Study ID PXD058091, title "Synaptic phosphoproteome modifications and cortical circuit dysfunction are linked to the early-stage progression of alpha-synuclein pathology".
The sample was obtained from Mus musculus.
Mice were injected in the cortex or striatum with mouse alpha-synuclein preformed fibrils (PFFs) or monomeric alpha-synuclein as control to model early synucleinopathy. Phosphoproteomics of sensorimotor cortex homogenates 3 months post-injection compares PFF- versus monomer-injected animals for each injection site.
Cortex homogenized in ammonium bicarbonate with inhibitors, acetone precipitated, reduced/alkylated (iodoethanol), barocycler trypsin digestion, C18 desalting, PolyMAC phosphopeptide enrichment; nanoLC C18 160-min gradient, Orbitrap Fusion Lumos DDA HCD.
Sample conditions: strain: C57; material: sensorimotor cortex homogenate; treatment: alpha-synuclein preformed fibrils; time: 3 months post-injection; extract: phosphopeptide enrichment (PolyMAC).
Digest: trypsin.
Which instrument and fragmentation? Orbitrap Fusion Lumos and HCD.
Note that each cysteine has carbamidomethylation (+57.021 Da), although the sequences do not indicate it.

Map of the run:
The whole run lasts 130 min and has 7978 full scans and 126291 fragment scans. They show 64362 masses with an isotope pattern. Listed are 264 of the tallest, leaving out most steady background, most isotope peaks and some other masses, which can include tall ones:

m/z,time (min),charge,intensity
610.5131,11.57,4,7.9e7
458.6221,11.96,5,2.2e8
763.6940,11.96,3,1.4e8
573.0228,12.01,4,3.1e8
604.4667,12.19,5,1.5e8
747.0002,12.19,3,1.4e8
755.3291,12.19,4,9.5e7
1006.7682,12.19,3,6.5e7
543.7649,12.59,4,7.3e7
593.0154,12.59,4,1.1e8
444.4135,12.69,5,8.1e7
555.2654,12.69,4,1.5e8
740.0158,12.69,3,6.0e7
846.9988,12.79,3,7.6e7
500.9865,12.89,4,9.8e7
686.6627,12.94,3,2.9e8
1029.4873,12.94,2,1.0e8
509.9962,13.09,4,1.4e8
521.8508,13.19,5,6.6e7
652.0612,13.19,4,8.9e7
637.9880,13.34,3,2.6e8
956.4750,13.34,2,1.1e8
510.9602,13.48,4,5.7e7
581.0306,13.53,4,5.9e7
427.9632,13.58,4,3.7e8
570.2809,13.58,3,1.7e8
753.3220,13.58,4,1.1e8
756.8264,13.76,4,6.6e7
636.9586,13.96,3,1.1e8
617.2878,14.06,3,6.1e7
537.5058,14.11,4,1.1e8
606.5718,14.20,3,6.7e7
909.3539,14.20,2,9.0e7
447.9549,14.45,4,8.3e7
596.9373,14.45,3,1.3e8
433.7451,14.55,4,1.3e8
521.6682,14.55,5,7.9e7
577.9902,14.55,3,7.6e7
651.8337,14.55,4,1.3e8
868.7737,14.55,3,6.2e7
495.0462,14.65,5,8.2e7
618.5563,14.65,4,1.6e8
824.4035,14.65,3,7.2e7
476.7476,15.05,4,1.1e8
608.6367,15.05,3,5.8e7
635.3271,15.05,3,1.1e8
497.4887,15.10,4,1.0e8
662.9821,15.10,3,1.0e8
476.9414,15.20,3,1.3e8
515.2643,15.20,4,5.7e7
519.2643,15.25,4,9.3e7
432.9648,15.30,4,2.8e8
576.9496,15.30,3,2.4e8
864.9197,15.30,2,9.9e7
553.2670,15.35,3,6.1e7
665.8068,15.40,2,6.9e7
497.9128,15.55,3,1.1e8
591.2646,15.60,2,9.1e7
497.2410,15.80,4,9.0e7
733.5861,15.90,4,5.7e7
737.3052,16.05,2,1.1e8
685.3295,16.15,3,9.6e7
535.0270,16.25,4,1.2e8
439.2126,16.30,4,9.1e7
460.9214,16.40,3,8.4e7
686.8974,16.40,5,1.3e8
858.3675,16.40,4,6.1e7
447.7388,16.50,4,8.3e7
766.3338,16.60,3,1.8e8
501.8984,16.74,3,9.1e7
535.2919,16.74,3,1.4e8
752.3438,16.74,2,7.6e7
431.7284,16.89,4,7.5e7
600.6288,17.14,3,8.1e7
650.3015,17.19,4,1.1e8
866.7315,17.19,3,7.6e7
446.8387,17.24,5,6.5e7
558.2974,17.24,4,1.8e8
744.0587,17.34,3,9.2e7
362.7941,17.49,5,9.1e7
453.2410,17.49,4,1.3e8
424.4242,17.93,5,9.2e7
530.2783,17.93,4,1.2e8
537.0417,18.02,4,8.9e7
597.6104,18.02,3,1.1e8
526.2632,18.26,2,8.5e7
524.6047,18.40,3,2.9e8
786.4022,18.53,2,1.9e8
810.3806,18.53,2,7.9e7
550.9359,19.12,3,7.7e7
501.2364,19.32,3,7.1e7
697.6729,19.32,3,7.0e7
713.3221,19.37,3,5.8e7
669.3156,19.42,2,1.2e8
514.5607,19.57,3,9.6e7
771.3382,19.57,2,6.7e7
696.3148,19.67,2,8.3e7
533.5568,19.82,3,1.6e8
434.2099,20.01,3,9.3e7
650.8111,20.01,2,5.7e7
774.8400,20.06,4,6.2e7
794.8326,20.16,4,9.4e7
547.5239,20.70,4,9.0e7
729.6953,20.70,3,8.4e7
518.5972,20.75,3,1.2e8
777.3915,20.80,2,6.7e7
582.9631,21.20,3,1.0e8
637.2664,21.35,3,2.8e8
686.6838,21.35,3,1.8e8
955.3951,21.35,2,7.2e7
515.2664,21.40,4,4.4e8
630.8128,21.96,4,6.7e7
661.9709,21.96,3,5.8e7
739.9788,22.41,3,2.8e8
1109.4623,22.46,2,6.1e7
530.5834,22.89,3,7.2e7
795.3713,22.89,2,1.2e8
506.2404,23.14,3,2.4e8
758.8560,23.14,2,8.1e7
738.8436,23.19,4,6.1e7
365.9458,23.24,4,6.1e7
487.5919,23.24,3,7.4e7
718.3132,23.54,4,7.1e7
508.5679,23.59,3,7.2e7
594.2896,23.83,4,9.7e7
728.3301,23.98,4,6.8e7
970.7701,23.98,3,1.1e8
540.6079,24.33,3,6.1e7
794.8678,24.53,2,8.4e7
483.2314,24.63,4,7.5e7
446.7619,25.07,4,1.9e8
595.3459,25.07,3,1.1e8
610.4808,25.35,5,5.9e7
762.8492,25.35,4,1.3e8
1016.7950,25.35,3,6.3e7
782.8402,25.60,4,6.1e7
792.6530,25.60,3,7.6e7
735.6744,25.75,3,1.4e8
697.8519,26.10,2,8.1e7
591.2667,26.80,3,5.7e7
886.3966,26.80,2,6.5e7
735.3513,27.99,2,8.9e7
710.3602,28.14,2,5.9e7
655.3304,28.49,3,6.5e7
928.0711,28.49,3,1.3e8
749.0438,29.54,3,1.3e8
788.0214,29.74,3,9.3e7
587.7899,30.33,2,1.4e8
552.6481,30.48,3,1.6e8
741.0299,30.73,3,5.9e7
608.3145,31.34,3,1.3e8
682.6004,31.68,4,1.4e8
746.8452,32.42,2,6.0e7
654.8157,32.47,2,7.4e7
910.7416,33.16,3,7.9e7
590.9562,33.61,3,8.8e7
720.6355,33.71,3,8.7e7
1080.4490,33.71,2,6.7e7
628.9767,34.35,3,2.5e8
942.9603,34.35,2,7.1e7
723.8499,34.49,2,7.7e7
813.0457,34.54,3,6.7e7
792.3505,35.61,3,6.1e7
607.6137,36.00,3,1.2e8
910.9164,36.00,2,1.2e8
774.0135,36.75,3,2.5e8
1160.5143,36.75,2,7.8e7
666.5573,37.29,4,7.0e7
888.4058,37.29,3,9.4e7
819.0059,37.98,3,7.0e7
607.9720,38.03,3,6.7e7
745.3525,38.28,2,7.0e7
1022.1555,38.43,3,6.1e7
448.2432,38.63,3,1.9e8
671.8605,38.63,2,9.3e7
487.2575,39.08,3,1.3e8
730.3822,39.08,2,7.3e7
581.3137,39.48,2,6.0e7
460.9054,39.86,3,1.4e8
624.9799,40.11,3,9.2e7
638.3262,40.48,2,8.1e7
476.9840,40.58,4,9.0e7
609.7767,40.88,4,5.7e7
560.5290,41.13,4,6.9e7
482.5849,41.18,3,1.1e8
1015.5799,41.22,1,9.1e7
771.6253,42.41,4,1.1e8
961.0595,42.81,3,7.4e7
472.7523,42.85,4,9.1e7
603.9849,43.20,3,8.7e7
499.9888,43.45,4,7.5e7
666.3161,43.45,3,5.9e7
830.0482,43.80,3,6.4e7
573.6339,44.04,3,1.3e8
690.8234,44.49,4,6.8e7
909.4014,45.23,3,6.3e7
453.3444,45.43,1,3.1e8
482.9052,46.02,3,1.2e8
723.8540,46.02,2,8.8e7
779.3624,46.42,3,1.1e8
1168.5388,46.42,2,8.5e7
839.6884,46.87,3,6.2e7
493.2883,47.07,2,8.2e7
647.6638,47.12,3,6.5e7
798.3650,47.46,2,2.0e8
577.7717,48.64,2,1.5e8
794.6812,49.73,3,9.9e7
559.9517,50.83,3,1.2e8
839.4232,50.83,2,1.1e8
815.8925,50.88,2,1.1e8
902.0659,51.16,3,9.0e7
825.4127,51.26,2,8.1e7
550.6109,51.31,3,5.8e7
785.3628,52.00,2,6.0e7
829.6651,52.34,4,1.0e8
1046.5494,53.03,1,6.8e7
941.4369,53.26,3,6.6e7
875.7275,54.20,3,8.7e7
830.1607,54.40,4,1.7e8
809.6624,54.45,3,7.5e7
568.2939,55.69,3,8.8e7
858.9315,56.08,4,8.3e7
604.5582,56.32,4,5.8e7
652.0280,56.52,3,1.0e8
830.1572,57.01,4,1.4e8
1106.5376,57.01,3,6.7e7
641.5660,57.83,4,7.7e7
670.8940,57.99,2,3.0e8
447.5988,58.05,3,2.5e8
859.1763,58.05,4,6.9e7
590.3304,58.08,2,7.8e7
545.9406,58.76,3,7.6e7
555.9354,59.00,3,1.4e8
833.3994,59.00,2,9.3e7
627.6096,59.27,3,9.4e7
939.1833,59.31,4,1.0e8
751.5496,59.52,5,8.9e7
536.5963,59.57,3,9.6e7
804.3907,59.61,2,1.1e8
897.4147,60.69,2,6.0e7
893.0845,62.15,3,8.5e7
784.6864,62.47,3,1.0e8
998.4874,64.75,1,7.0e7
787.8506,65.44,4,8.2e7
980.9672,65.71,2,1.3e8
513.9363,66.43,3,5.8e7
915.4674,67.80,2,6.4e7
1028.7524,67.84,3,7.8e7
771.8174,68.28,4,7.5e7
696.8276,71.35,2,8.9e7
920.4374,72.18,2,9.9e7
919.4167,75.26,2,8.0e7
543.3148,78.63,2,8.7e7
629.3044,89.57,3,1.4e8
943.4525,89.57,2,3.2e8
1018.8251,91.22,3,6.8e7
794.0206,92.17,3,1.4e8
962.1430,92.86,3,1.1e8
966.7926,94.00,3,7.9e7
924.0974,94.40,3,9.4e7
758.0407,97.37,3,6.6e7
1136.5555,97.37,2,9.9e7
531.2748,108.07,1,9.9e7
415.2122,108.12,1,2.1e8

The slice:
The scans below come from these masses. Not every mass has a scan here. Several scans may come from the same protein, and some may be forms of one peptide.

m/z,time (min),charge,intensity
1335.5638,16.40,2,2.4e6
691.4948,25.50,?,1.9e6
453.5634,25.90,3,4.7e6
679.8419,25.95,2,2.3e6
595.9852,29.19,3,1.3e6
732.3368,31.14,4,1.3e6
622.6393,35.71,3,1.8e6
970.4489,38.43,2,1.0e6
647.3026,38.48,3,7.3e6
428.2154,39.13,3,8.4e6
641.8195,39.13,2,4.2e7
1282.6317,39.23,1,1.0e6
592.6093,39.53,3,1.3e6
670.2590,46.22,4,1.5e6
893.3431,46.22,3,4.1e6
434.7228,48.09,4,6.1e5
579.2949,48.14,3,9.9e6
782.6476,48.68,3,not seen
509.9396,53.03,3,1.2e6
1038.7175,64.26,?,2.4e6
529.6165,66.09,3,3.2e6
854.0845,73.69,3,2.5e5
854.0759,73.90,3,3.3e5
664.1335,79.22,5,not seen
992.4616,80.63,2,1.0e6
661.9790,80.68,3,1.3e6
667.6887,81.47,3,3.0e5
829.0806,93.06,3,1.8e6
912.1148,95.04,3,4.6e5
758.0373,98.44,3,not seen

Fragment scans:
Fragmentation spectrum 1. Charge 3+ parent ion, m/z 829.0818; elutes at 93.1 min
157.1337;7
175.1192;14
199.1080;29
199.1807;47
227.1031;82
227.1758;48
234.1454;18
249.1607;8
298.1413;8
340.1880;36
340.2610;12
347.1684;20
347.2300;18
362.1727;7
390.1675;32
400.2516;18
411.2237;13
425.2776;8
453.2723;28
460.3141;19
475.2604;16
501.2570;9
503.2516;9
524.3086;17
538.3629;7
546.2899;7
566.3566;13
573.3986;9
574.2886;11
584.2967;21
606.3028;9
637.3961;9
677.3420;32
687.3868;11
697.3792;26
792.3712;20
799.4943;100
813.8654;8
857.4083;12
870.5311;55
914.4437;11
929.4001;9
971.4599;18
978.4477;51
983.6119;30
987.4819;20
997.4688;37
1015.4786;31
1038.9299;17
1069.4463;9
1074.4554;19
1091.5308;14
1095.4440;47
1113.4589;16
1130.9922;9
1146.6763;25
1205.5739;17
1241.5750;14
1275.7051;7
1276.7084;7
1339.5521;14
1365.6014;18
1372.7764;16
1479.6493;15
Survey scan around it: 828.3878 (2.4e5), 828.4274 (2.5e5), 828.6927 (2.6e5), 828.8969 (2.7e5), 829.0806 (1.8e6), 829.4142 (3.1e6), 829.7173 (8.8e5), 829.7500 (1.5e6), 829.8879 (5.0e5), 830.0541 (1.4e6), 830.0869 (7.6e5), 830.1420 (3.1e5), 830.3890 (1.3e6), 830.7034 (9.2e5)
Peptide: GRTWT(+79.97)LCGTPEYLAPEIILSK
Estimated probability: 95%
Source protein: cAMP-dependent protein kinase catalytic subunit beta (Prkacb, P68181) (or a close relative)
Assignments:
  234.15 y2
  298.14 internal-APE
  340.19 internal-PEI
  347.23 y3
  390.17 internal-PEY
  400.25 y7^2
  411.22 internal-LAPE
  453.27 internal-PEII
  460.31 y4
  501.26 b4
  503.25 internal-PEYL
  566.36 internal-PEIIL
  573.40 y5
  574.29 internal-PEYLA
  584.30 b5-98
  697.38 b6-98
  799.49 y7
  857.41 b7-98
  870.53 y8
  983.61 y9
  1015.48 b9-98
  1095.44 b9-18
  1113.46 b9
  1146.68 y10
  1241.58 b11-98
  1339.55 b11
  1372.78 y12
Probable second peptide in the scan: LLLAGYDDFNCNIWDAMKGDR (3+, m/z 829.72): y1 175.12, b2 227.18, b3 340.26, y3 347.17, y4 475.26, y5 606.30, y6 677.34, y7 792.37, y8 978.45, y9 1091.53, y10 1205.57, y11 1365.60, y12 1479.65

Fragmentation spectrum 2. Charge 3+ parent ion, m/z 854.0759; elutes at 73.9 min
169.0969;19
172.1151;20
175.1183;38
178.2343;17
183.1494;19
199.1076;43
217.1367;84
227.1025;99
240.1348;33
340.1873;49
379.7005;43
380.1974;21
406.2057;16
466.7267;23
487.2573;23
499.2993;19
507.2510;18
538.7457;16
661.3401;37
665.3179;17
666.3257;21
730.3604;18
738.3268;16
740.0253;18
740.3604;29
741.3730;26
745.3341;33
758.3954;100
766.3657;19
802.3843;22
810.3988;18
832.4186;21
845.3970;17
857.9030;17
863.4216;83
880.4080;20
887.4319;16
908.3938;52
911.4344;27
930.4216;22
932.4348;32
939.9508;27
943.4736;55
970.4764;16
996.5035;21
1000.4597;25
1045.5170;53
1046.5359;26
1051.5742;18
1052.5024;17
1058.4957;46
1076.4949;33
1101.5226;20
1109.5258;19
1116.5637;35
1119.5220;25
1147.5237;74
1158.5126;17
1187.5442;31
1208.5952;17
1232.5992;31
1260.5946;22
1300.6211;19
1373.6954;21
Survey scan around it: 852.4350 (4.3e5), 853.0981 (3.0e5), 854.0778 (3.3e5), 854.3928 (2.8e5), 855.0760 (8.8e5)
Peptide: DRPSSAMYPAAILEN(+0.98)GQPPNFQR
Estimated probability: 98%
Source protein: Dedicator of cytokinesis protein 3 (Dock3, Q8CIQ7)
Assignments:
  175.12 y1
  240.13 internal-PAA
  379.70 y6^2
  538.75 b10^2
  661.34 y5
  741.37 y6-17
  745.33 b7
  758.40 y6
  908.39 b8
  943.47 y8
  1058.50 y9
  1076.49 b10
  1119.52 a11
  1147.52 b11
  1187.54 y10
  1260.59 b12
  1300.62 y11
  1373.70 b13

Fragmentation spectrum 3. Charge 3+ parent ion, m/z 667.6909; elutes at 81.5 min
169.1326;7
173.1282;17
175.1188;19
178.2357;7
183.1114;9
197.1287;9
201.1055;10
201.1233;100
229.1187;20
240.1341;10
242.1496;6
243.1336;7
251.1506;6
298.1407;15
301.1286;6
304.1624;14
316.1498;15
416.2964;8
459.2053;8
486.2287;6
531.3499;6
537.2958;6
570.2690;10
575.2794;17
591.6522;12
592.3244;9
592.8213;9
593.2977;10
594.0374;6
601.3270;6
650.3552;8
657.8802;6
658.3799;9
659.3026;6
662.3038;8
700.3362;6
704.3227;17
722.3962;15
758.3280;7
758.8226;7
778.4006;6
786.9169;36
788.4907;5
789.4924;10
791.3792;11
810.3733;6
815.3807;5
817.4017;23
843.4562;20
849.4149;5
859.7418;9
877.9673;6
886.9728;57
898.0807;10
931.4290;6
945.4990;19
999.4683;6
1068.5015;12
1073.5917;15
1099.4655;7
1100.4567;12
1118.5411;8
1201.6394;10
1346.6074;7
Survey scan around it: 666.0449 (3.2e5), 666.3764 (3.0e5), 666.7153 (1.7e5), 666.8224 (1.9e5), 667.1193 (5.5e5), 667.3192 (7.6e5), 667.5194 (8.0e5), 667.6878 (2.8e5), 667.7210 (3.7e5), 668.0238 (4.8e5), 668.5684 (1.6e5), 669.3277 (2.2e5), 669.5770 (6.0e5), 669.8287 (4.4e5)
Peptide: DLSLEEIQKKLEAAEER
Estimated probability: 99%
Source protein: Stathmin (Stmn1, P54227) (or a close relative)
Assignments:
  175.12 y1
  201.12 a2
  229.12 b2
  242.15 internal-IQ
  243.13 internal-LE
  298.14 b3-18
  304.16 y2
  316.15 b3
  459.21 internal-SLEE
  486.23 y4-18
  537.30 y9^2
  575.28 y5
  591.65 y15^3
  592.32 y10-18^2
  592.82 b10^2
  601.33 y10^2
  657.88 y11^2
  658.38 y11^2 isotope
  704.32 y6
  722.40 y12^2
  778.40 y13-17^2
  786.92 y13^2
  817.40 y7
  843.46 y14^2
  877.97 y15-18^2
  886.97 y15^2
  945.50 y8
  1073.59 y9
  1201.64 y10

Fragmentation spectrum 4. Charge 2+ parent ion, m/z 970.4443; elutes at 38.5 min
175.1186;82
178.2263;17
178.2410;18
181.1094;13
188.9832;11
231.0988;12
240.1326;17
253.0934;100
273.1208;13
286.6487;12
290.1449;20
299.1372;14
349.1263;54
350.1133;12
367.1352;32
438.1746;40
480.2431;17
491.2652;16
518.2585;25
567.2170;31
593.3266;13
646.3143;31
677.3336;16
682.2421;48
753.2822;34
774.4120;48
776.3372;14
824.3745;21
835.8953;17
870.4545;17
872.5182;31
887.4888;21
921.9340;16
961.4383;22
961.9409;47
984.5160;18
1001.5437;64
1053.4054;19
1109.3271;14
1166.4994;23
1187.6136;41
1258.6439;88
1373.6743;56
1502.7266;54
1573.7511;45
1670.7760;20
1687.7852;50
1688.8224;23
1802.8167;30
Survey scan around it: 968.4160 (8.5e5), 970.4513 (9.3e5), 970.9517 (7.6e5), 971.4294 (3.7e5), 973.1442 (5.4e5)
Peptide: HDNAEDAWNLKQEVDR
Estimated probability: 90%
Source protein: Leucine-rich PPR motif-containing protein, mitochondrial (Lrpprc, Q6PB66)
Assignments:
  175.12 y1
  253.09 b2
  273.12 y2-17
  290.14 y2
  349.13 b3-18
  350.11 b3-17
  367.14 b3
  438.17 b4
  518.26 y4
  567.22 b5
  646.31 y5
  682.24 b6
  753.28 b7
  774.41 y6
  776.34 b13^2
  835.90 y14-17^2
  870.45 y7-17
  887.49 y7
  961.44 p-18^2
  961.94 p-17^2
  984.52 y8-17
  1001.54 y8
  1053.41 b9
  1166.50 b10
  1187.61 y9
  1258.64 y10
  1373.67 y11
  1502.73 y12
  1573.75 y13
  1670.78 y14-17
  1687.79 y14
  1802.82 y15

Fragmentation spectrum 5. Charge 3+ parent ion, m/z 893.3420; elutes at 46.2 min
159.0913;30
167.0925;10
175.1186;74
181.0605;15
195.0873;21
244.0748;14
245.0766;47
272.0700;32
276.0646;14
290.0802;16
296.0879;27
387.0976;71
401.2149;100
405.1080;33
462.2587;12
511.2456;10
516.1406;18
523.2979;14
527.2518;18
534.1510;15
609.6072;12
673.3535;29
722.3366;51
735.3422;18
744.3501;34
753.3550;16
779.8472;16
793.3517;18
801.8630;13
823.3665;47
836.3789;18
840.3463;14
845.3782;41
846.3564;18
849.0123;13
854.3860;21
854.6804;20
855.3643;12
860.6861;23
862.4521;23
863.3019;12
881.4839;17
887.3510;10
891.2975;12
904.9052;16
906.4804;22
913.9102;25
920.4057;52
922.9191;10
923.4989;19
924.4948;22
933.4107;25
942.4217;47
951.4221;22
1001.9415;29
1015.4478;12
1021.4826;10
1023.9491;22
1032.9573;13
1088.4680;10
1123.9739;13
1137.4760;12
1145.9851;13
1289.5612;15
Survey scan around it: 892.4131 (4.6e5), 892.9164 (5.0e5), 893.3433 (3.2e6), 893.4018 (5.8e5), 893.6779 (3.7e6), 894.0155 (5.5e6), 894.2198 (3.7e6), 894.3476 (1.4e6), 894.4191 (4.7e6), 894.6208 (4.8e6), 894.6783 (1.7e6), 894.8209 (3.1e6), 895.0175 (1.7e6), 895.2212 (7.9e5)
Peptide: ECDEYGHSDSCWMPVRTS(+79.97)PER
Estimated probability: 90%
Next best: ECDEYGHSDSCWMPVRT(+79.97)SPER [10%]
These differ only in where the modification sits.
Source protein: Protocadherin 7 (Pcdh7, A0A0A6YY83)
Assignments for the leading candidate:
  159.09 imm. W
  167.09 internal-GH-28
  175.12 y1
  195.09 internal-GH
  245.08 internal-DE
  272.07 b2-18
  276.06 internal-CD
  290.08 b2
  387.10 b3-18
  401.21 y3
  405.11 b3
  462.26 y8-98^2
  511.25 y8^2
  516.14 b4-18
  534.15 b4
  744.35 y12-98^2
  801.86 y13-98^2
  845.38 y14-98^2
  860.69 p-98^3
  863.30 a7
  887.35 p-18^3
  891.30 b7
  913.91 y15-98^2
  923.50 y8-98
  924.49 y8-98 isotope
  942.42 y16-98^2
  1021.48 y8
  1023.95 y17-98^2
  1088.47 y18-98^2
  1145.99 y19-98^2

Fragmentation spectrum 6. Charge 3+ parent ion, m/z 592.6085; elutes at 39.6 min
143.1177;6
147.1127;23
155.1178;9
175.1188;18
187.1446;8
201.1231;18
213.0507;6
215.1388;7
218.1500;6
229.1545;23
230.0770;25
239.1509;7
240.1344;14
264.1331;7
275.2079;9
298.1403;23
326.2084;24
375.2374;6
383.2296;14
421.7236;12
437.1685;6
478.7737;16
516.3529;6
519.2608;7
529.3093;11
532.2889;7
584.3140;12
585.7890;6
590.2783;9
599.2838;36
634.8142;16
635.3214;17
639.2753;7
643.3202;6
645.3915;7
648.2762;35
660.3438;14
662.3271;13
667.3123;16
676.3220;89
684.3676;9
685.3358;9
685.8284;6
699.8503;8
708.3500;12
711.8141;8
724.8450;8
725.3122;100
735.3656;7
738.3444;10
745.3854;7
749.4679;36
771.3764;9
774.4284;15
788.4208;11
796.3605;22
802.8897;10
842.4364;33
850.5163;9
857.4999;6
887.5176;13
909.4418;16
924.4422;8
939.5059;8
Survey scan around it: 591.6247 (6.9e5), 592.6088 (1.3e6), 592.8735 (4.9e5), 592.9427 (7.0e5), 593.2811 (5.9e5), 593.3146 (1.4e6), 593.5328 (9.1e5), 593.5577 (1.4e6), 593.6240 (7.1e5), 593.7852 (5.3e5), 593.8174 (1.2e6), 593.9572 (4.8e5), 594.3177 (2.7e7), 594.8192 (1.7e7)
Peptide: DNMFSGSKINYTENR
Estimated probability: 90%
Source protein: Glucose-6-phosphate isomerase (Gpi, P06745)
Assignments:
  175.12 y1
  213.05 b2-17
  230.08 b2
  634.81 y11^2
  635.32 y11^2 isotope
  708.35 y12^2
  796.36 y6
  909.44 y7

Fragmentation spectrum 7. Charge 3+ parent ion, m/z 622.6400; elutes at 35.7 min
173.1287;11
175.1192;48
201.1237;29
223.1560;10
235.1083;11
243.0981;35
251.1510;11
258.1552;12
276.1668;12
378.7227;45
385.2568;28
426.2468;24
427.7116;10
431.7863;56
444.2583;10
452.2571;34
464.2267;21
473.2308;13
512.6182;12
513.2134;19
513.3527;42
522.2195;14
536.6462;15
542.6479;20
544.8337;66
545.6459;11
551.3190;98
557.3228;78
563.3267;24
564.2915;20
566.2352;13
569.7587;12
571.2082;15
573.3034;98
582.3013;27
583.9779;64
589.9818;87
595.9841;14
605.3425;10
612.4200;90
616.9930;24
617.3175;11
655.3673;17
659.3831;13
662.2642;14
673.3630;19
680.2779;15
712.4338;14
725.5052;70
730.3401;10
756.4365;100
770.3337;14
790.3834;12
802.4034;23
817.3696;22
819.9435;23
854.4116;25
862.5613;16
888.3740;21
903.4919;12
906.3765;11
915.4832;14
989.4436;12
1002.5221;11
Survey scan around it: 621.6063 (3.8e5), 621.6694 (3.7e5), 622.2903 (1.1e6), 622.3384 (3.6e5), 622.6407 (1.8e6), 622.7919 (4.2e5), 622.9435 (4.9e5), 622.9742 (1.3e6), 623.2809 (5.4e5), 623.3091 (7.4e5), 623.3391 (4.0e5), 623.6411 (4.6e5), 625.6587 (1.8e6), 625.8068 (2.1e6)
Peptide: RTSVS(+79.97)S(+79.97)PEHLVKPLR
Estimated probability: 75%
Next best: RTS(+79.97)VSS(+79.97)PEHLVKPLR [15%]
These differ only in where the modification sits.
Source protein: DENN domain containing 1A (Dennd1a, A2ALU3)
Assignments for the leading candidate:
  175.12 y1
  258.16 b2
  385.26 y3
  426.25 b4-18
  431.79 y7^2
  444.26 b4
  513.35 y4
  522.22 b9-98^2
  544.83 y9^2
  571.21 b9^2
  589.98 p-98^3
  612.42 y5
  680.28 b6-98
  725.51 y6
  862.56 y7
  906.38 b8-98

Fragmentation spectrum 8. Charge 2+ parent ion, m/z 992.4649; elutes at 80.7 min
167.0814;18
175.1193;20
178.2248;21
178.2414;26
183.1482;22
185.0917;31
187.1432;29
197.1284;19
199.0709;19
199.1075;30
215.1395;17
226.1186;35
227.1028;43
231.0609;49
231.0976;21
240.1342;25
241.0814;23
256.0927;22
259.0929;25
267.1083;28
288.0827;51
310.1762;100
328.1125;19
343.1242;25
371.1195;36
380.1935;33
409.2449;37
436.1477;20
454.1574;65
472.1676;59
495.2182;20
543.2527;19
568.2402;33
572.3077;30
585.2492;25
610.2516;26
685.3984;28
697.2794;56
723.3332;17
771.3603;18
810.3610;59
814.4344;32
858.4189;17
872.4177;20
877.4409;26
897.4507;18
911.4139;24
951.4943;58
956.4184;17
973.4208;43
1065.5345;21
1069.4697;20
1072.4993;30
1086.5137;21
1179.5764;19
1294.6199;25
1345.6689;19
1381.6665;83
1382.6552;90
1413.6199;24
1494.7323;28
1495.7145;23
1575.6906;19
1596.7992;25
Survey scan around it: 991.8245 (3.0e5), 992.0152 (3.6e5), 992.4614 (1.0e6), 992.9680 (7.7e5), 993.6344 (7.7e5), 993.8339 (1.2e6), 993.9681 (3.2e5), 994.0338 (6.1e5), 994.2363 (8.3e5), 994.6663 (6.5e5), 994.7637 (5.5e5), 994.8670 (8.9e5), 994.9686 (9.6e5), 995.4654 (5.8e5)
Peptide: DDGTTLSDDIHELYVYK
Estimated probability: 99%
Source protein: Dedicator of cytokinesis protein 3 (Dock3, Q8CIQ7)
Assignments:
  231.06 b2
  288.08 b3
  310.18 y2
  371.12 b4-18
  380.19 internal-IHE
  409.24 y3
  472.17 b5-18
  495.22 internal-DIHE
  543.25 internal-HELY
  572.31 y4
  585.25 b6-18
  685.40 y5
  814.43 y6
  877.44 y15^2
  951.49 y7
  1294.62 y10
  1381.67 y11
  1575.69 b14

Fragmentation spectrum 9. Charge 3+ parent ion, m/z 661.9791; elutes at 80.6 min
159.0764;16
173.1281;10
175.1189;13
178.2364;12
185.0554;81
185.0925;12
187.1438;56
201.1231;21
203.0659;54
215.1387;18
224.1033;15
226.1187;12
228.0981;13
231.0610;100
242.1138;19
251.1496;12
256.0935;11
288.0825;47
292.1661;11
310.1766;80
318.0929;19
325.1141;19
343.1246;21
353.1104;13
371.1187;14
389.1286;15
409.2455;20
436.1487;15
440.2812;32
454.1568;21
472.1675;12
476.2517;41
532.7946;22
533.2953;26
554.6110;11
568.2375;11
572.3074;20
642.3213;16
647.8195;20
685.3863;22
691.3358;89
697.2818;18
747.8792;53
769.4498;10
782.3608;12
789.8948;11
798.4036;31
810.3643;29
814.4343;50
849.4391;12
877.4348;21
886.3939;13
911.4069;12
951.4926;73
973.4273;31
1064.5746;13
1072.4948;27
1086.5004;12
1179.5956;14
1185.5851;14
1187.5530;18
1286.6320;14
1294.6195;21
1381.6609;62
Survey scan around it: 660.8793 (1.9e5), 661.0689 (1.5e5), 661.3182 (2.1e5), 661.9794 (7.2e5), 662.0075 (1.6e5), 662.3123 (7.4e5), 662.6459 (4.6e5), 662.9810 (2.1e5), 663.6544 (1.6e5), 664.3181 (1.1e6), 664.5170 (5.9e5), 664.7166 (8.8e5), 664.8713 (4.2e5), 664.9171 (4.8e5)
The same neutral mass as scan 8, in a different charge state and at about the same time. Recurring here: scan 8's y3, y4, y5, y6, y7, y10, y11 and y15^2.
Peptide: DDGTTLSDDIHELYVYK
Estimated probability: 99%
Source protein: Dedicator of cytokinesis protein 3 (Dock3, Q8CIQ7)
Assignments:
  159.08 internal-GT
  173.13 internal-LS-28
  187.14 internal-TL-28
  201.12 internal-LS
  203.07 a2
  215.14 internal-TL
  231.06 b2
  251.15 internal-IH
  288.08 b3
  292.17 y2-18
  310.18 y2
  318.09 internal-SDD
  371.12 b4-18
  389.13 b4
  409.25 y3
  472.17 b5-18
  476.25 y7^2
  532.79 y8^2
  533.30 y8^2 isotope
  572.31 y4
  647.82 y10^2
  685.39 y5
  691.34 y11^2
  747.88 y12^2
  789.89 y13-17^2
  798.40 y13^2
  814.43 y6
  877.43 y15^2
  951.49 y7
  1064.57 y8
  1179.60 y9
  1294.62 y10
  1381.66 y11

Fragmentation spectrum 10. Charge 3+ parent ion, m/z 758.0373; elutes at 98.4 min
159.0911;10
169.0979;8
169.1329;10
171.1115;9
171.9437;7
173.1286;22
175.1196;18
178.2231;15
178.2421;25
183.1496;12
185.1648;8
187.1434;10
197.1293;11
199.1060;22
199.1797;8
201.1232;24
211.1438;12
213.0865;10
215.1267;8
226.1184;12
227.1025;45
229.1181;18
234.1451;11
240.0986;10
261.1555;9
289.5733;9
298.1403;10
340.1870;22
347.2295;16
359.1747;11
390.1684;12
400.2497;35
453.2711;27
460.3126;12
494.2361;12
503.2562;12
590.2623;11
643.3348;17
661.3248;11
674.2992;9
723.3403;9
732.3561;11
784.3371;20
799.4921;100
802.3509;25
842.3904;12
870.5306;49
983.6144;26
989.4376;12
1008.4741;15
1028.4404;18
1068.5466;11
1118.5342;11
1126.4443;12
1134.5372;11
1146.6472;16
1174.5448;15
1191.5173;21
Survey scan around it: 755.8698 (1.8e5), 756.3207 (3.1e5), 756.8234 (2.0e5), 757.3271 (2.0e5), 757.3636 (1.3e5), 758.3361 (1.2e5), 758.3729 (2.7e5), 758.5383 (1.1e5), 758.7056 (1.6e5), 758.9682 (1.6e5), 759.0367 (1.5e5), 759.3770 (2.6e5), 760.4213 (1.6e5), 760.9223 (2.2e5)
Relative to scan 1, the neutral mass is about 213.13 Da lighter. Shared peaks include that scan's y2, y3, y4, y7, y7^2, y8 and y9.
Peptide: T(+79.97)WTLCGTPEYLAPEIILSK
Estimated probability: 55%
Next best: TWTLCGT(+79.97)PEYLAPEIILSK [25%]; TWT(+79.97)LCGTPEYLAPEIILSK [10%]
These differ only in where the modification sits.
Source protein: cAMP-dependent protein kinase catalytic subunit beta (Prkacb, P68181) (or a close relative)
Assignments for the leading candidate:
  159.09 imm. W
  234.15 y2
  298.14 internal-APE
  340.19 internal-PEI
  347.23 y3
  390.17 internal-PEY
  400.25 y7^2
  453.27 internal-PEII
  460.31 y4
  799.49 y7
  802.35 b7-98
  870.53 y8
  983.61 y9
  1191.52 b10-98

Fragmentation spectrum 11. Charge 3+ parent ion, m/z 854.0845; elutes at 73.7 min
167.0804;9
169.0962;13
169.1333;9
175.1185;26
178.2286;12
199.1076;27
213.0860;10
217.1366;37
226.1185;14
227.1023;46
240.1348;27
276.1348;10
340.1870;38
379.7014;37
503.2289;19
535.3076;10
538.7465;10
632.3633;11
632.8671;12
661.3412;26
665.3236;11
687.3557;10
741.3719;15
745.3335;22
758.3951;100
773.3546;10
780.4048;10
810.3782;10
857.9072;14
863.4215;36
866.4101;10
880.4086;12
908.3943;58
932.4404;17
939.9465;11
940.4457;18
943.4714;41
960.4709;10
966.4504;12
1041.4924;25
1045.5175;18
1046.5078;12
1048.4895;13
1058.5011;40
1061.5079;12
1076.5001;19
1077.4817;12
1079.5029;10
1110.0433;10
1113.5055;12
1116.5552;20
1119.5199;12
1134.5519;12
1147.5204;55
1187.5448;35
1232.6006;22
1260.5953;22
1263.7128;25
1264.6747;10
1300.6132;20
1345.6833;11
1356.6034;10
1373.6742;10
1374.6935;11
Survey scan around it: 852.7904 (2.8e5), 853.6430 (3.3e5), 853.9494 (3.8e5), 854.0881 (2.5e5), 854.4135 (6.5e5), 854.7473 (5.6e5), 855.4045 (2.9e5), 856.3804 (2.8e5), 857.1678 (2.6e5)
The same precursor as scan 2 and at about the same time. Recurring here: scan 2's y1, y5, y6, y6^2, y8, y9, y10 and y11.
Peptide: DRPSSAMYPAAILEN(+0.98)GQPPNFQR
Estimated probability: 99%
Source protein: Dedicator of cytokinesis protein 3 (Dock3, Q8CIQ7)
Assignments:
  169.10 internal-PA
  175.12 y1
  226.12 internal-QP
  240.13 internal-PAA
  276.13 internal-FQ
  379.70 y6^2
  503.23 b9^2
  538.75 b10^2
  661.34 y5
  687.36 b13^2
  741.37 y6-17
  745.33 b7
  758.40 y6
  908.39 b8
  943.47 y8
  1041.49 y9-17
  1048.49 a10
  1058.50 y9
  1076.50 b10
  1119.52 a11
  1147.52 b11
  1187.54 y10
  1260.60 b12
  1300.61 y11
  1373.67 b13

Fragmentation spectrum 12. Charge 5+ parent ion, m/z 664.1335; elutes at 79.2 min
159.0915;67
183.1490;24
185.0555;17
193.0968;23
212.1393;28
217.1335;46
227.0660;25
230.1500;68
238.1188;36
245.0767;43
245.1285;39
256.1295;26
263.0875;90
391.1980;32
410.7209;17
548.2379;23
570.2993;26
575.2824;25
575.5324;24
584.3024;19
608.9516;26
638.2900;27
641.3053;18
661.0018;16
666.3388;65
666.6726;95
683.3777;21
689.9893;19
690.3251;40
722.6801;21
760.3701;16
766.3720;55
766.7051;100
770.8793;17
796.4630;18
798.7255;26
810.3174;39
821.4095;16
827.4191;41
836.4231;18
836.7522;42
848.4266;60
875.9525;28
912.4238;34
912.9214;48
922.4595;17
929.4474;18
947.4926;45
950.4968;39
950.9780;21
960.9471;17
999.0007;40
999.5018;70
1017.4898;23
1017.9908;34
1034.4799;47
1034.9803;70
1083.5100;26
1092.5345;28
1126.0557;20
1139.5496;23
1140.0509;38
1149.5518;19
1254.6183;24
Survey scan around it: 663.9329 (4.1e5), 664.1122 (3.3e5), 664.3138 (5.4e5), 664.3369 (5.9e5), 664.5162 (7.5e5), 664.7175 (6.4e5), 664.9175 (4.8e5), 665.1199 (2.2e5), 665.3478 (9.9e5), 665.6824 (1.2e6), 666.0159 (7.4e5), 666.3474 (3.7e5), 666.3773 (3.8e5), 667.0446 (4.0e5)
Peptide: VDHQTGPIVWGEPGTN(+0.98)GQHAFYQLIHQGTK
Estimated probability: 65%
Next best: VDHQTGPIVWGEPGTNGQHAFYQLIHQGTK via the M+1 peak [5%]
The extra dalton could be deamidation or an isotope peak.
Source protein: Glucose-6-phosphate isomerase (Gpi, P06745), if the peptide is right
Assignments for the leading candidate:
  159.09 imm. W
  230.15 y2-18
  238.12 internal-TGP-18
  256.13 internal-TGP
  570.30 y5
  638.29 b6
  666.67 y18^3
  683.38 y6
  796.46 y7
  848.43 b8
  922.46 y16^2
  947.49 b9
  950.98 y17^2
  999.50 y18^2
  1083.51 y20-18^2
  1092.53 y20^2

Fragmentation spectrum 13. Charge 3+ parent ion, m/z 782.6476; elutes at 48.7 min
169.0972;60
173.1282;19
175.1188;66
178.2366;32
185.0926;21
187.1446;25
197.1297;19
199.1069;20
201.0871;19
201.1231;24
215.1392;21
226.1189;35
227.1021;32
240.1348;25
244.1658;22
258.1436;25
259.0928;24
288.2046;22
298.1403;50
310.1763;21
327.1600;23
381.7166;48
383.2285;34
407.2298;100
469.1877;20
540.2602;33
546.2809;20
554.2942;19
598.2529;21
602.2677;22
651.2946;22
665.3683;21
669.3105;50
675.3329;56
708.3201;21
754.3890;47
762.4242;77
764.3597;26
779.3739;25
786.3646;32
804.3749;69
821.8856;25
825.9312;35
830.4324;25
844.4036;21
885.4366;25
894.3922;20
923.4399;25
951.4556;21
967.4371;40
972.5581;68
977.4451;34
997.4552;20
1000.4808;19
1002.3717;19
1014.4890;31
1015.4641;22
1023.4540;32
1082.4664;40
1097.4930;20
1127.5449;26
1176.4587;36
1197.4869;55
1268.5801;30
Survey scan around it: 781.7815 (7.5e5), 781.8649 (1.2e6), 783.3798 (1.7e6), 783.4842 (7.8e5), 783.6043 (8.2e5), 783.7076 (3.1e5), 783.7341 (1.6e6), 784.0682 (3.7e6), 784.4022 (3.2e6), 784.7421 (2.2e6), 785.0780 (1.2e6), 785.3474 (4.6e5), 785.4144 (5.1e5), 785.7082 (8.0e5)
Peptide: FRGS(+79.97)GDTSNFDDYEEEEIR
Estimated probability: 90%
Next best: FRGSGDT(+79.97)SNFDDYEEEEIR [5%]
These differ only in where the modification sits.
Source protein: cAMP-dependent protein kinase catalytic subunit beta (Prkacb, P68181)
Assignments for the leading candidate:
  175.12 y1
  288.20 y2
  546.28 y4
  602.27 b6-98
  675.33 y5
  786.36 y6-18
  804.37 y6
  967.44 y7
  1002.37 b9
  1082.47 y8
  1197.49 y9

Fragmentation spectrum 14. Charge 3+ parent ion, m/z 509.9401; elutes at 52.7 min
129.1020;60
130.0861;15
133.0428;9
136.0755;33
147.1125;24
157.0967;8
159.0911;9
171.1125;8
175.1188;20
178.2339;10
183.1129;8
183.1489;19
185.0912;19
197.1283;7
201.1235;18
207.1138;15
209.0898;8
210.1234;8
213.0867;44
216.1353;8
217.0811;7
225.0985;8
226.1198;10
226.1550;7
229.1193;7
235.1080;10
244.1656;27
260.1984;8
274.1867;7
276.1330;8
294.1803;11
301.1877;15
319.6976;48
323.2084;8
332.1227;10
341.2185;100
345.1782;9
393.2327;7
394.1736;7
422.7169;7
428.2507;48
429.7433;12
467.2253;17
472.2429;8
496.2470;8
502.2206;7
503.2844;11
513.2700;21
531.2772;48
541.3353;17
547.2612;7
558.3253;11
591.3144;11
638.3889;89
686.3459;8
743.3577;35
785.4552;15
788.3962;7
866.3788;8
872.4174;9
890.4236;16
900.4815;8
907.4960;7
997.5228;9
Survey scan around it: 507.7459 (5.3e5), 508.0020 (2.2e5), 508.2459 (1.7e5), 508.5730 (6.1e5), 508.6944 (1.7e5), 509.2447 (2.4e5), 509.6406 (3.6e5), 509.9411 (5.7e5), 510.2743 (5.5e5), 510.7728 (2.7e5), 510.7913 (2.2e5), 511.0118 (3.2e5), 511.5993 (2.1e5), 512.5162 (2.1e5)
Peptide: SKESVPDFPLSPPK
Estimated probability: 99%
Source protein: Stathmin (Stmn1, P54227)
Assignments:
  129.10 y1-18
  130.09 y1-17
  147.11 y1
  157.10 internal-SP-28
  171.11 y3^2
  183.11 internal-LS-18
  185.09 internal-SP
  197.13 internal-VP
  201.12 internal-LS
  213.09 internal-PD
  216.14 b2
  217.08 internal-ES
  226.16 y2-18
  244.17 y2
  319.70 y6^2
  323.21 y3-18
  341.22 y3
  345.18 b3
  393.23 y7^2
  428.25 y4
  503.28 a5
  513.27 b5-18
  531.28 b5
  541.34 y5
  638.39 y6
  743.36 b7
  785.46 y7
  872.42 b8-18
  890.42 b8
  900.48 y8

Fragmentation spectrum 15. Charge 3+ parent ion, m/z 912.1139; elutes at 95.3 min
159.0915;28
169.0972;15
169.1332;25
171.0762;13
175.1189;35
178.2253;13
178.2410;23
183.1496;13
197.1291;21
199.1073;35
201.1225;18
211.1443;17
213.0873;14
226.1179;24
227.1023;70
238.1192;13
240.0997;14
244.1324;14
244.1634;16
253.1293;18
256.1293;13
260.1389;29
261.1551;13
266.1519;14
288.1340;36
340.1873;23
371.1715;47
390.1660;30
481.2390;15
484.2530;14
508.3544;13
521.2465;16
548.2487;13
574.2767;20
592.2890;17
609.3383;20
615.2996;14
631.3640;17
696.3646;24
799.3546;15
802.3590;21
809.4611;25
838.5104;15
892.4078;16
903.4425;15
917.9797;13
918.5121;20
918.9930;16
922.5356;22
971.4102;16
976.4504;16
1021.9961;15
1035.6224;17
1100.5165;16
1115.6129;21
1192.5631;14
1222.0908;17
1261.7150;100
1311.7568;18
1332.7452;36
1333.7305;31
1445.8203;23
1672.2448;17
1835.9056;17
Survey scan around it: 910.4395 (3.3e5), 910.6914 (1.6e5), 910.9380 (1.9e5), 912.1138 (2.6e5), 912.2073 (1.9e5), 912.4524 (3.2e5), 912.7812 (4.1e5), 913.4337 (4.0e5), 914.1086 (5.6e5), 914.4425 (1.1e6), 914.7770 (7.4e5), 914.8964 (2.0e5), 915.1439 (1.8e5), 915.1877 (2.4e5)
Peptide: TWTLCGT(+79.97)PEYLAPEIILSKGYNK
Estimated probability: 70%
Next best: TWT(+79.97)LCGTPEYLAPEIILSKGYNK [25%]
These differ only in where the modification sits.
Source protein: cAMP-dependent protein kinase catalytic subunit beta (Prkacb, P68181) (or a close relative)
Assignments for the leading candidate:
  159.09 imm. W
  244.13 y2-17
  260.14 a2
  261.16 y2
  288.13 b2
  340.19 internal-PEI
  371.17 b3-18
  390.17 internal-PEY
  481.24 y4
  484.25 b4-18
  609.34 y5
  631.36 y11^2
  696.36 y6
  802.36 b7-98
  809.46 y7
  922.54 y8
  1035.62 y9
  1261.72 y11
  1332.75 y12
  1445.82 y13

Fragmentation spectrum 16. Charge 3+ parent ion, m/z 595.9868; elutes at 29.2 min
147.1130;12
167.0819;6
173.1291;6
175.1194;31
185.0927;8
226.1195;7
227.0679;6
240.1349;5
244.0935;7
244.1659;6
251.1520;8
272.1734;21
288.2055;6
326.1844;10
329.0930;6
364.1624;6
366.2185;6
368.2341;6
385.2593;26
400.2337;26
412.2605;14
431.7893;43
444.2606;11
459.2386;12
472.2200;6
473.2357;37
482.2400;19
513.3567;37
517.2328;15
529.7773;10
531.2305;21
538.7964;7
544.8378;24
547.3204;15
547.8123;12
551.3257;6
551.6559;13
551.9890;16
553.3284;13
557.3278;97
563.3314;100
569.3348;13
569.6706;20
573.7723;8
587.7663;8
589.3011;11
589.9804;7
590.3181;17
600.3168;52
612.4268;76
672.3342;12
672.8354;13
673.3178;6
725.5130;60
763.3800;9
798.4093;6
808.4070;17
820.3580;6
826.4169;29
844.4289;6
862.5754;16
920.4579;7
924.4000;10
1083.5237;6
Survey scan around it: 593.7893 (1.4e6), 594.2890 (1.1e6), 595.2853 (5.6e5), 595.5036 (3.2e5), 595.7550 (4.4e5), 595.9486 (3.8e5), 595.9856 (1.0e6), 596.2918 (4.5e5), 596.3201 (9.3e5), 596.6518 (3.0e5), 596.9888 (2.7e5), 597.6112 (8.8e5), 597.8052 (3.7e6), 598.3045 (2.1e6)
Peptide: RTSVSS(+79.97)PEHLVKPLR
Estimated probability: 65%
Next best: RTSVS(+79.97)SPEHLVKPLR [30%]
These differ only in where the modification sits.
Source protein: DENN domain containing 1A (Dennd1a, A2ALU3)
Assignments for the leading candidate:
  175.12 y1
  251.15 internal-HL
  288.21 y2
  364.16 internal-PEH
  368.23 y3-17
  385.26 y3
  431.79 y7^2
  444.26 b4
  482.24 b9-98^2
  513.36 y4
  531.23 b9^2
  544.84 y9^2
  563.33 p-98^3
  587.77 b10^2
  589.98 p-18^3
  590.32 p-17^3
  600.32 b6-98
  612.43 y5
  725.51 y6
  826.42 b8-98
  862.58 y7
  924.40 b8

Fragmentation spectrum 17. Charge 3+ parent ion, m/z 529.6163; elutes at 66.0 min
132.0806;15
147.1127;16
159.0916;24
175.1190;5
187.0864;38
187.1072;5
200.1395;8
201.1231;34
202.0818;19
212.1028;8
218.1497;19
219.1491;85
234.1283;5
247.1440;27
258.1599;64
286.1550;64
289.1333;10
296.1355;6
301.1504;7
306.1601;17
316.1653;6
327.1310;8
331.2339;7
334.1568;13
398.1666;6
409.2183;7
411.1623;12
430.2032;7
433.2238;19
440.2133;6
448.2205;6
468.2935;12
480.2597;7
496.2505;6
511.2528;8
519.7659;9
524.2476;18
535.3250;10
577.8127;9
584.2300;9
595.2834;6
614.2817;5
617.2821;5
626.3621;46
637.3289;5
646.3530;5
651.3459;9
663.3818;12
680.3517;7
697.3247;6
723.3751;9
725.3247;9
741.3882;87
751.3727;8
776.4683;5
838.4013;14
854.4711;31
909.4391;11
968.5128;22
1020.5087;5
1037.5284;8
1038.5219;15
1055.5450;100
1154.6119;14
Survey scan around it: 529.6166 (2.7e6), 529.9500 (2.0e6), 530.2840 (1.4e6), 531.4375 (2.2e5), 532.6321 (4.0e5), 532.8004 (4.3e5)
Peptide: VWFVSNIDGTHIAK
Estimated probability: 99%
Source protein: Glucose-6-phosphate isomerase (Gpi, P06745)
Assignments:
  147.11 y1
  159.09 imm. W
  187.11 internal-VS
  200.14 y2-18
  201.12 y2-17
  202.08 internal-SN
  218.15 y2
  219.15 internal-FV-28
  247.14 internal-FV
  258.16 a2
  286.16 b2
  296.14 internal-GTH
  301.15 internal-VSN
  306.16 internal-WF-28
  331.23 y3
  334.16 internal-WF
  409.22 internal-GTHI
  411.16 internal-DGTH
  433.22 b3
  448.22 internal-FVSN
  468.29 y4
  519.77 y10-17^2
  577.81 y11^2
  626.36 y6
  651.35 y12^2
  723.38 y7-18
  741.39 y7
  854.47 y8
  968.51 y9
  1037.53 y10-18
  1038.52 y10-17
  1055.55 y10
  1154.61 y11
Probable second peptide in the scan: DIPNENELQFQIK (3+, m/z 529.94): b4 440.21, y4 535.33, y5 663.38, y6 776.47

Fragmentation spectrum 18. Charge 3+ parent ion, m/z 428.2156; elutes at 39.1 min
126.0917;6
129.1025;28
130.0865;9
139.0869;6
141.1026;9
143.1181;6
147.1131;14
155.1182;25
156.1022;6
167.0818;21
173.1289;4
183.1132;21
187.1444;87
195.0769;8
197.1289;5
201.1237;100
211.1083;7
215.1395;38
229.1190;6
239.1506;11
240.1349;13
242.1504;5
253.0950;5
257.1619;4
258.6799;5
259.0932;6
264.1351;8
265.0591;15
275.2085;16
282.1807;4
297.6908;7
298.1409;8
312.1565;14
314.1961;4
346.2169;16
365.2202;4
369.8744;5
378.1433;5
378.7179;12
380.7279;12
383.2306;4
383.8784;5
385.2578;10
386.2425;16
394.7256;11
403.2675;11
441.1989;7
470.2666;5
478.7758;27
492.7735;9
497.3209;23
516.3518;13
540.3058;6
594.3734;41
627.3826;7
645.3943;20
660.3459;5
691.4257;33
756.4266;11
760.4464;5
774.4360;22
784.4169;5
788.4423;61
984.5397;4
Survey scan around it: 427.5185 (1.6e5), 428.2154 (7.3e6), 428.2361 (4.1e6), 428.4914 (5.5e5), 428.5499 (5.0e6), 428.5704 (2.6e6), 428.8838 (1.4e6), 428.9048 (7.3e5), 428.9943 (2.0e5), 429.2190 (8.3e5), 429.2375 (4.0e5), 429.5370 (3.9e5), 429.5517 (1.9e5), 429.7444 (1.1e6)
Peptide: DLS(+79.97)LEEIQKK
Estimated probability: 99%
Source protein: Stathmin (Stmn1, P54227) (or a close relative)
Assignments:
  129.10 y1-18
  130.09 y1-17
  147.11 y1
  201.12 a2
  211.11 b2-18
  229.12 b2
  258.68 y4^2
  275.21 y2
  298.14 b3-98
  314.20 y5-18^2
  378.72 y6-18^2
  385.26 y3-18
  386.24 y3-17
  403.27 y3
  478.78 y8-98^2
  516.35 y4
  627.38 y5-18
  645.39 y5
  756.43 y6-18
  774.44 y6

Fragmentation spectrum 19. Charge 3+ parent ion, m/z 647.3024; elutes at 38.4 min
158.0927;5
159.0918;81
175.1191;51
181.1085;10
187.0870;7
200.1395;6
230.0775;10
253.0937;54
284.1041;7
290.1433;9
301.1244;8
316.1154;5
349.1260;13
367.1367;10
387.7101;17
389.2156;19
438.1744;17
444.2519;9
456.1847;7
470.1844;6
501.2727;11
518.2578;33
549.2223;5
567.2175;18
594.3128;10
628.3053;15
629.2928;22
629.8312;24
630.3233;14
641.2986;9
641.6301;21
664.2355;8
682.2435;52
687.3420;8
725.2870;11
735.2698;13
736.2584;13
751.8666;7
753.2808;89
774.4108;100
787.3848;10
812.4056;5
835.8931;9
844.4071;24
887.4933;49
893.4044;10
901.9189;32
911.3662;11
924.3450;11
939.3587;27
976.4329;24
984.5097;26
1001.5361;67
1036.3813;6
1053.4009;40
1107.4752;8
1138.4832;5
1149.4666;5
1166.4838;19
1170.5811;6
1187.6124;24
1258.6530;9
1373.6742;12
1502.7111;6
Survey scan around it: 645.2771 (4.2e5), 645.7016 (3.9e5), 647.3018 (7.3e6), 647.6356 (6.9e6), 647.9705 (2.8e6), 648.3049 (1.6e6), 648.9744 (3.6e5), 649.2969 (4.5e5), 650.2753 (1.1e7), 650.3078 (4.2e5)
The same neutral mass as scan 4, in a different charge state and at about the same time. The peaks in common include scan 4's y4, y6, y7, y8, y9, y10, y11 and y12.
Peptide: HDNAEDAWNLKQEVDR
Estimated probability: 99%
Source protein: Leucine-rich PPR motif-containing protein, mitochondrial (Lrpprc, Q6PB66)
Assignments:
  158.09 y1-17
  159.09 imm. W
  175.12 y1
  230.08 internal-DN
  253.09 b2
  290.14 y2
  316.12 internal-AED
  349.13 b3-18
  367.14 b3
  387.71 y6^2
  389.22 y3
  438.17 b4
  444.25 y7^2
  470.18 b8^2
  501.27 y8^2
  518.26 y4
  567.22 b5
  594.31 y9^2
  628.31 y5-18
  629.29 y5-17
  629.83 y10^2
  641.30 p-18^3
  641.63 p-17^3
  664.24 b6-18
  682.24 b6
  687.34 y11^2
  725.29 a7
  735.27 b7-18
  736.26 b7-17
  751.87 y12^2
  753.28 b7
  774.41 y6
  787.38 y13^2
  835.89 y14-17^2
  844.41 y14^2
  887.49 y7
  893.40 y15-17^2
  901.92 y15^2
  911.37 a8
  939.36 b8
  984.51 y8-17
  1001.54 y8
  1036.38 b9-17
  1053.40 b9
  1149.47 b10-17
  1166.48 b10
  1170.58 y9-17
  1187.61 y9
  1258.65 y10
  1373.67 y11
  1502.71 y12

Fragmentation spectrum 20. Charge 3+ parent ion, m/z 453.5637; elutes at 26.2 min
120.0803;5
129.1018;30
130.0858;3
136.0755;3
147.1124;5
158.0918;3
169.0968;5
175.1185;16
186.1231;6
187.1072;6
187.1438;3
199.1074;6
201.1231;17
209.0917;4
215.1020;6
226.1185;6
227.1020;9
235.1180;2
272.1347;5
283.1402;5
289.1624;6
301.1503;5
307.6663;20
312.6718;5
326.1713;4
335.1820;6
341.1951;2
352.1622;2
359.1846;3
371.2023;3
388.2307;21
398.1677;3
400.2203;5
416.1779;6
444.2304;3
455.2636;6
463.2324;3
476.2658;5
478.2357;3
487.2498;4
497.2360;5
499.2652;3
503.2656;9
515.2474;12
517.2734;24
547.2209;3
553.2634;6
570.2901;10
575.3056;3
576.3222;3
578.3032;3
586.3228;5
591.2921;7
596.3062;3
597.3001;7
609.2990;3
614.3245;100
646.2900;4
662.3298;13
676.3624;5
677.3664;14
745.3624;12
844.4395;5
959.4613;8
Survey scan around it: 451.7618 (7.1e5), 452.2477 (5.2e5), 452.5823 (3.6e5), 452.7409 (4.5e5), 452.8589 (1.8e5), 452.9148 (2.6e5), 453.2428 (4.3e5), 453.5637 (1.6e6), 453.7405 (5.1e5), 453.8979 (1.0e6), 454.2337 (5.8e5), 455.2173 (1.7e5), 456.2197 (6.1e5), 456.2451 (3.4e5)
Peptide: VDGKDVMPEVNR
Estimated probability: 99%
Source protein: Glucose-6-phosphate isomerase (Gpi, P06745)
Assignments:
  158.09 y1-17
  175.12 y1
  186.12 internal-GK
  187.11 a2
  199.11 internal-PE-28
  209.09 internal-PE-18
  215.10 b2
  227.10 internal-PE
  272.13 y2-17
  289.16 y2
  301.15 internal-DGK
  307.67 b6^2
  326.17 internal-PEV
  371.20 y3-17
  388.23 y3
  400.22 b4
  416.18 internal-DGKD
  487.25 a5
  497.24 b5-18
  499.27 y4-18
  515.25 b5
  517.27 y4
  586.32 a6
  596.31 b6-18
  597.30 y5-17
  614.32 b6
  745.36 b7
  844.44 y7
  959.46 y8

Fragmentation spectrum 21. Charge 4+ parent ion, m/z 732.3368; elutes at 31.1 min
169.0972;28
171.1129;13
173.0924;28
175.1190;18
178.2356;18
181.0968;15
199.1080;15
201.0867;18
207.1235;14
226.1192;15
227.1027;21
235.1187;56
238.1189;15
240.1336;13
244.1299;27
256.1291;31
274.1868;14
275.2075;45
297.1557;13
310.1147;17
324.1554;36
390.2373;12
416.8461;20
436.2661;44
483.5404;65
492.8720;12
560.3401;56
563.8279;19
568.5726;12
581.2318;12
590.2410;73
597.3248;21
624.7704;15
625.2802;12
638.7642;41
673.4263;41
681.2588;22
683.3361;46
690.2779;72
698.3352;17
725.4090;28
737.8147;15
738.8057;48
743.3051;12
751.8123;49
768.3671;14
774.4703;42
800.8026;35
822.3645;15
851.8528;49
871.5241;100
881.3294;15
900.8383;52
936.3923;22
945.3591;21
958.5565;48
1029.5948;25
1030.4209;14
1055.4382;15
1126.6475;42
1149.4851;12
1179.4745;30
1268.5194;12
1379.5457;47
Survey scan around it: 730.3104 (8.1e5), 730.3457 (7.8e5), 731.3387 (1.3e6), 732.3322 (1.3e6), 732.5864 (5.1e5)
Peptide: AEPHSEDDSRDAS(+79.97)PPEPASPTIGLDKK
Estimated probability: 80%
Next best: AEPHSEDDS(+79.97)RDASPPEPASPTIGLDKK [15%]
These differ only in where the modification sits.
Source protein: Sterile alpha motif domain-containing protein 14 (Samd14, Q8K070)
Assignments for the leading candidate:
  169.10 internal-PA
  171.11 internal-IG
  173.09 a2
  181.10 internal-PT-18
  199.11 internal-PT
  201.09 b2
  207.12 internal-PH-28
  227.10 internal-EP
  235.12 internal-PH
  238.12 internal-PAS-18
  244.13 internal-DK
  256.13 internal-PAS
  275.21 y2
  324.16 internal-PPE
  390.24 y3
  436.27 y8^2
  560.34 y5
  563.83 y11^2
  597.32 internal-PTIGLD
  673.43 y6
  690.28 b13-98^2
  738.81 b14-98^2
  774.47 y7
  851.85 b16-98^2
  871.52 y8
  881.33 b8
  900.84 b16^2
  958.56 y9
  1029.59 y10
  1126.65 y11
  1379.55 b13-98

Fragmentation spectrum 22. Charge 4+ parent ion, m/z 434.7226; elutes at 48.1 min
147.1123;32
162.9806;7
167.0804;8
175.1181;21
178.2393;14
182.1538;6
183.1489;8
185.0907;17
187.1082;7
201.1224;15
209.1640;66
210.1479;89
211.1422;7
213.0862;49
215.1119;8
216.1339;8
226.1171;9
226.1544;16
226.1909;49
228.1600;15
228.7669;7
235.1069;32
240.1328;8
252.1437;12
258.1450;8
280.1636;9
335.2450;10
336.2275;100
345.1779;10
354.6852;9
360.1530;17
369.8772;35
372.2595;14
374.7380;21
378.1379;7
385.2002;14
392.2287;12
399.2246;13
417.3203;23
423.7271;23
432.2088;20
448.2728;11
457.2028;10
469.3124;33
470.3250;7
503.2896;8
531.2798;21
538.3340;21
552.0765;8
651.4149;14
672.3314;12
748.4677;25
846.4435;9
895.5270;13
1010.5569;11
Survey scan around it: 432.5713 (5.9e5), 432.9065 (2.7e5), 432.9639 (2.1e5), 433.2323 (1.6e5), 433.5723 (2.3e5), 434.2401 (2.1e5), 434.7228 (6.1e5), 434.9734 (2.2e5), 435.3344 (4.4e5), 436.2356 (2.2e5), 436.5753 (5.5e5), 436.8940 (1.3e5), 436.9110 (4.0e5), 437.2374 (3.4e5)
Against scan 14, this peptide measures about 208.06 Da heavier. Shared peaks include that scan's b2, b3, b5 and y1. Shifted by that mass, divided by the ion's charge: that scan's y6 to 846.44 (y7 here), y6^2 to 423.73 (y7^2 here).
Peptide: SKESVPDFPLS(+79.97)PPKK
Estimated probability: 99%
Source protein: Stathmin (Stmn1, P54227)
Assignments:
  147.11 y1
  216.13 b2
  345.18 b3
  360.15 internal-PDF
  372.26 y3
  374.74 y7-98^2
  423.73 y7^2
  432.21 b4
  448.27 y8-98^2
  469.31 y4
  531.28 b5
  538.33 y5-98
  651.41 y6-98
  748.47 y7-98
  846.44 y7
  1010.56 y9-98

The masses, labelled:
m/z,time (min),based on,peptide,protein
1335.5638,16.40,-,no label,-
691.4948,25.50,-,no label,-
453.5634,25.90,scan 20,VDGKDVMPEVNR,Gpi
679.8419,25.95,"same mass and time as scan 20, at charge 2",VDGKDVMPEVNR,Gpi
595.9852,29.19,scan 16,RTSVSS(+79.97)PEHLVKPLR (site uncertain),Dennd1a
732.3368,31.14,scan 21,AEPHSEDDSRDAS(+79.97)PPEPASPTIGLDKK (site uncertain),Samd14
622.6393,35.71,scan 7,RTSVS(+79.97)S(+79.97)PEHLVKPLR (site uncertain),Dennd1a
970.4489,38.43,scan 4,HDNAEDAWNLKQEVDR,Lrpprc
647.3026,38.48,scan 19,HDNAEDAWNLKQEVDR,Lrpprc
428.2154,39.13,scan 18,DLS(+79.97)LEEIQKK,Stmn1 (or a close relative)
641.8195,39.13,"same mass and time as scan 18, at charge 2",DLS(+79.97)LEEIQKK,Stmn1 (or a close relative)
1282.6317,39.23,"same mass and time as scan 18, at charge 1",DLS(+79.97)LEEIQKK,Stmn1 (or a close relative)
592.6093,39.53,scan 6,DNMFSGSKINYTENR,Gpi
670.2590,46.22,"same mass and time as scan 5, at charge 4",ECDEYGHSDSCWMPVRTS(+79.97)PER (site uncertain),Pcdh7
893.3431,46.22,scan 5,ECDEYGHSDSCWMPVRTS(+79.97)PER (site uncertain),Pcdh7
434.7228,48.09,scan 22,SKESVPDFPLS(+79.97)PPKK,Stmn1
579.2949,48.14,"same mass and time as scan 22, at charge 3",SKESVPDFPLS(+79.97)PPKK,Stmn1
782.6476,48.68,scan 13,FRGS(+79.97)GDTSNFDDYEEEEIR (site uncertain),Prkacb
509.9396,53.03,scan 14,SKESVPDFPLSPPK,Stmn1
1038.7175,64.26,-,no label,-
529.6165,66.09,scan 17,VWFVSNIDGTHIAK,Gpi
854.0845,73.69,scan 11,DRPSSAMYPAAILEN(+0.98)GQPPNFQR,Dock3
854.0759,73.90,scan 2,DRPSSAMYPAAILEN(+0.98)GQPPNFQR,Dock3
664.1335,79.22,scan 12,VDHQTGPIVWGEPGTN(+0.98)GQHAFYQLIHQGTK (uncertain),"Gpi, if the peptide is right"
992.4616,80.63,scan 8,DDGTTLSDDIHELYVYK,Dock3
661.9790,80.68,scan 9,DDGTTLSDDIHELYVYK,Dock3
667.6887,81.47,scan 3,DLSLEEIQKKLEAAEER,Stmn1 (or a close relative)
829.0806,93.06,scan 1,GRTWT(+79.97)LCGTPEYLAPEIILSK,Prkacb (or a close relative)
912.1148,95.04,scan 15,TWTLCGT(+79.97)PEYLAPEIILSKGYNK (site uncertain),Prkacb (or a close relative)
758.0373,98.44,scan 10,T(+79.97)WTLCGTPEYLAPEIILSK (site uncertain),Prkacb (or a close relative)

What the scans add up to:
- Scans 1, 10, 13 and 15: 4 peptides of cAMP-dependent protein kinase catalytic subunit beta (Prkacb, P68181). These scans cover residues 194-218 and 319-337 of its 351 residues. 3 of the peptides could also come from a close relative.
- Scans 2, 8, 9 and 11: 2 peptides of Dedicator of cytokinesis protein 3 (Dock3, Q8CIQ7). These scans cover residues 533-549 and 1785-1807 of its 2027 residues.
- Scans 3, 14, 18 and 22: 4 peptides of Stathmin (Stmn1, P54227). These scans cover residues 28-42 and 44-60 of its 149 residues. 2 of the peptides could also come from a close relative.
- Scans 6, 17 and 20: 3 peptides of Glucose-6-phosphate isomerase (Gpi, P06745). These scans cover residues 82-96, 113-124 and 181-194 of its 558 residues. Scan 12 may belong here too.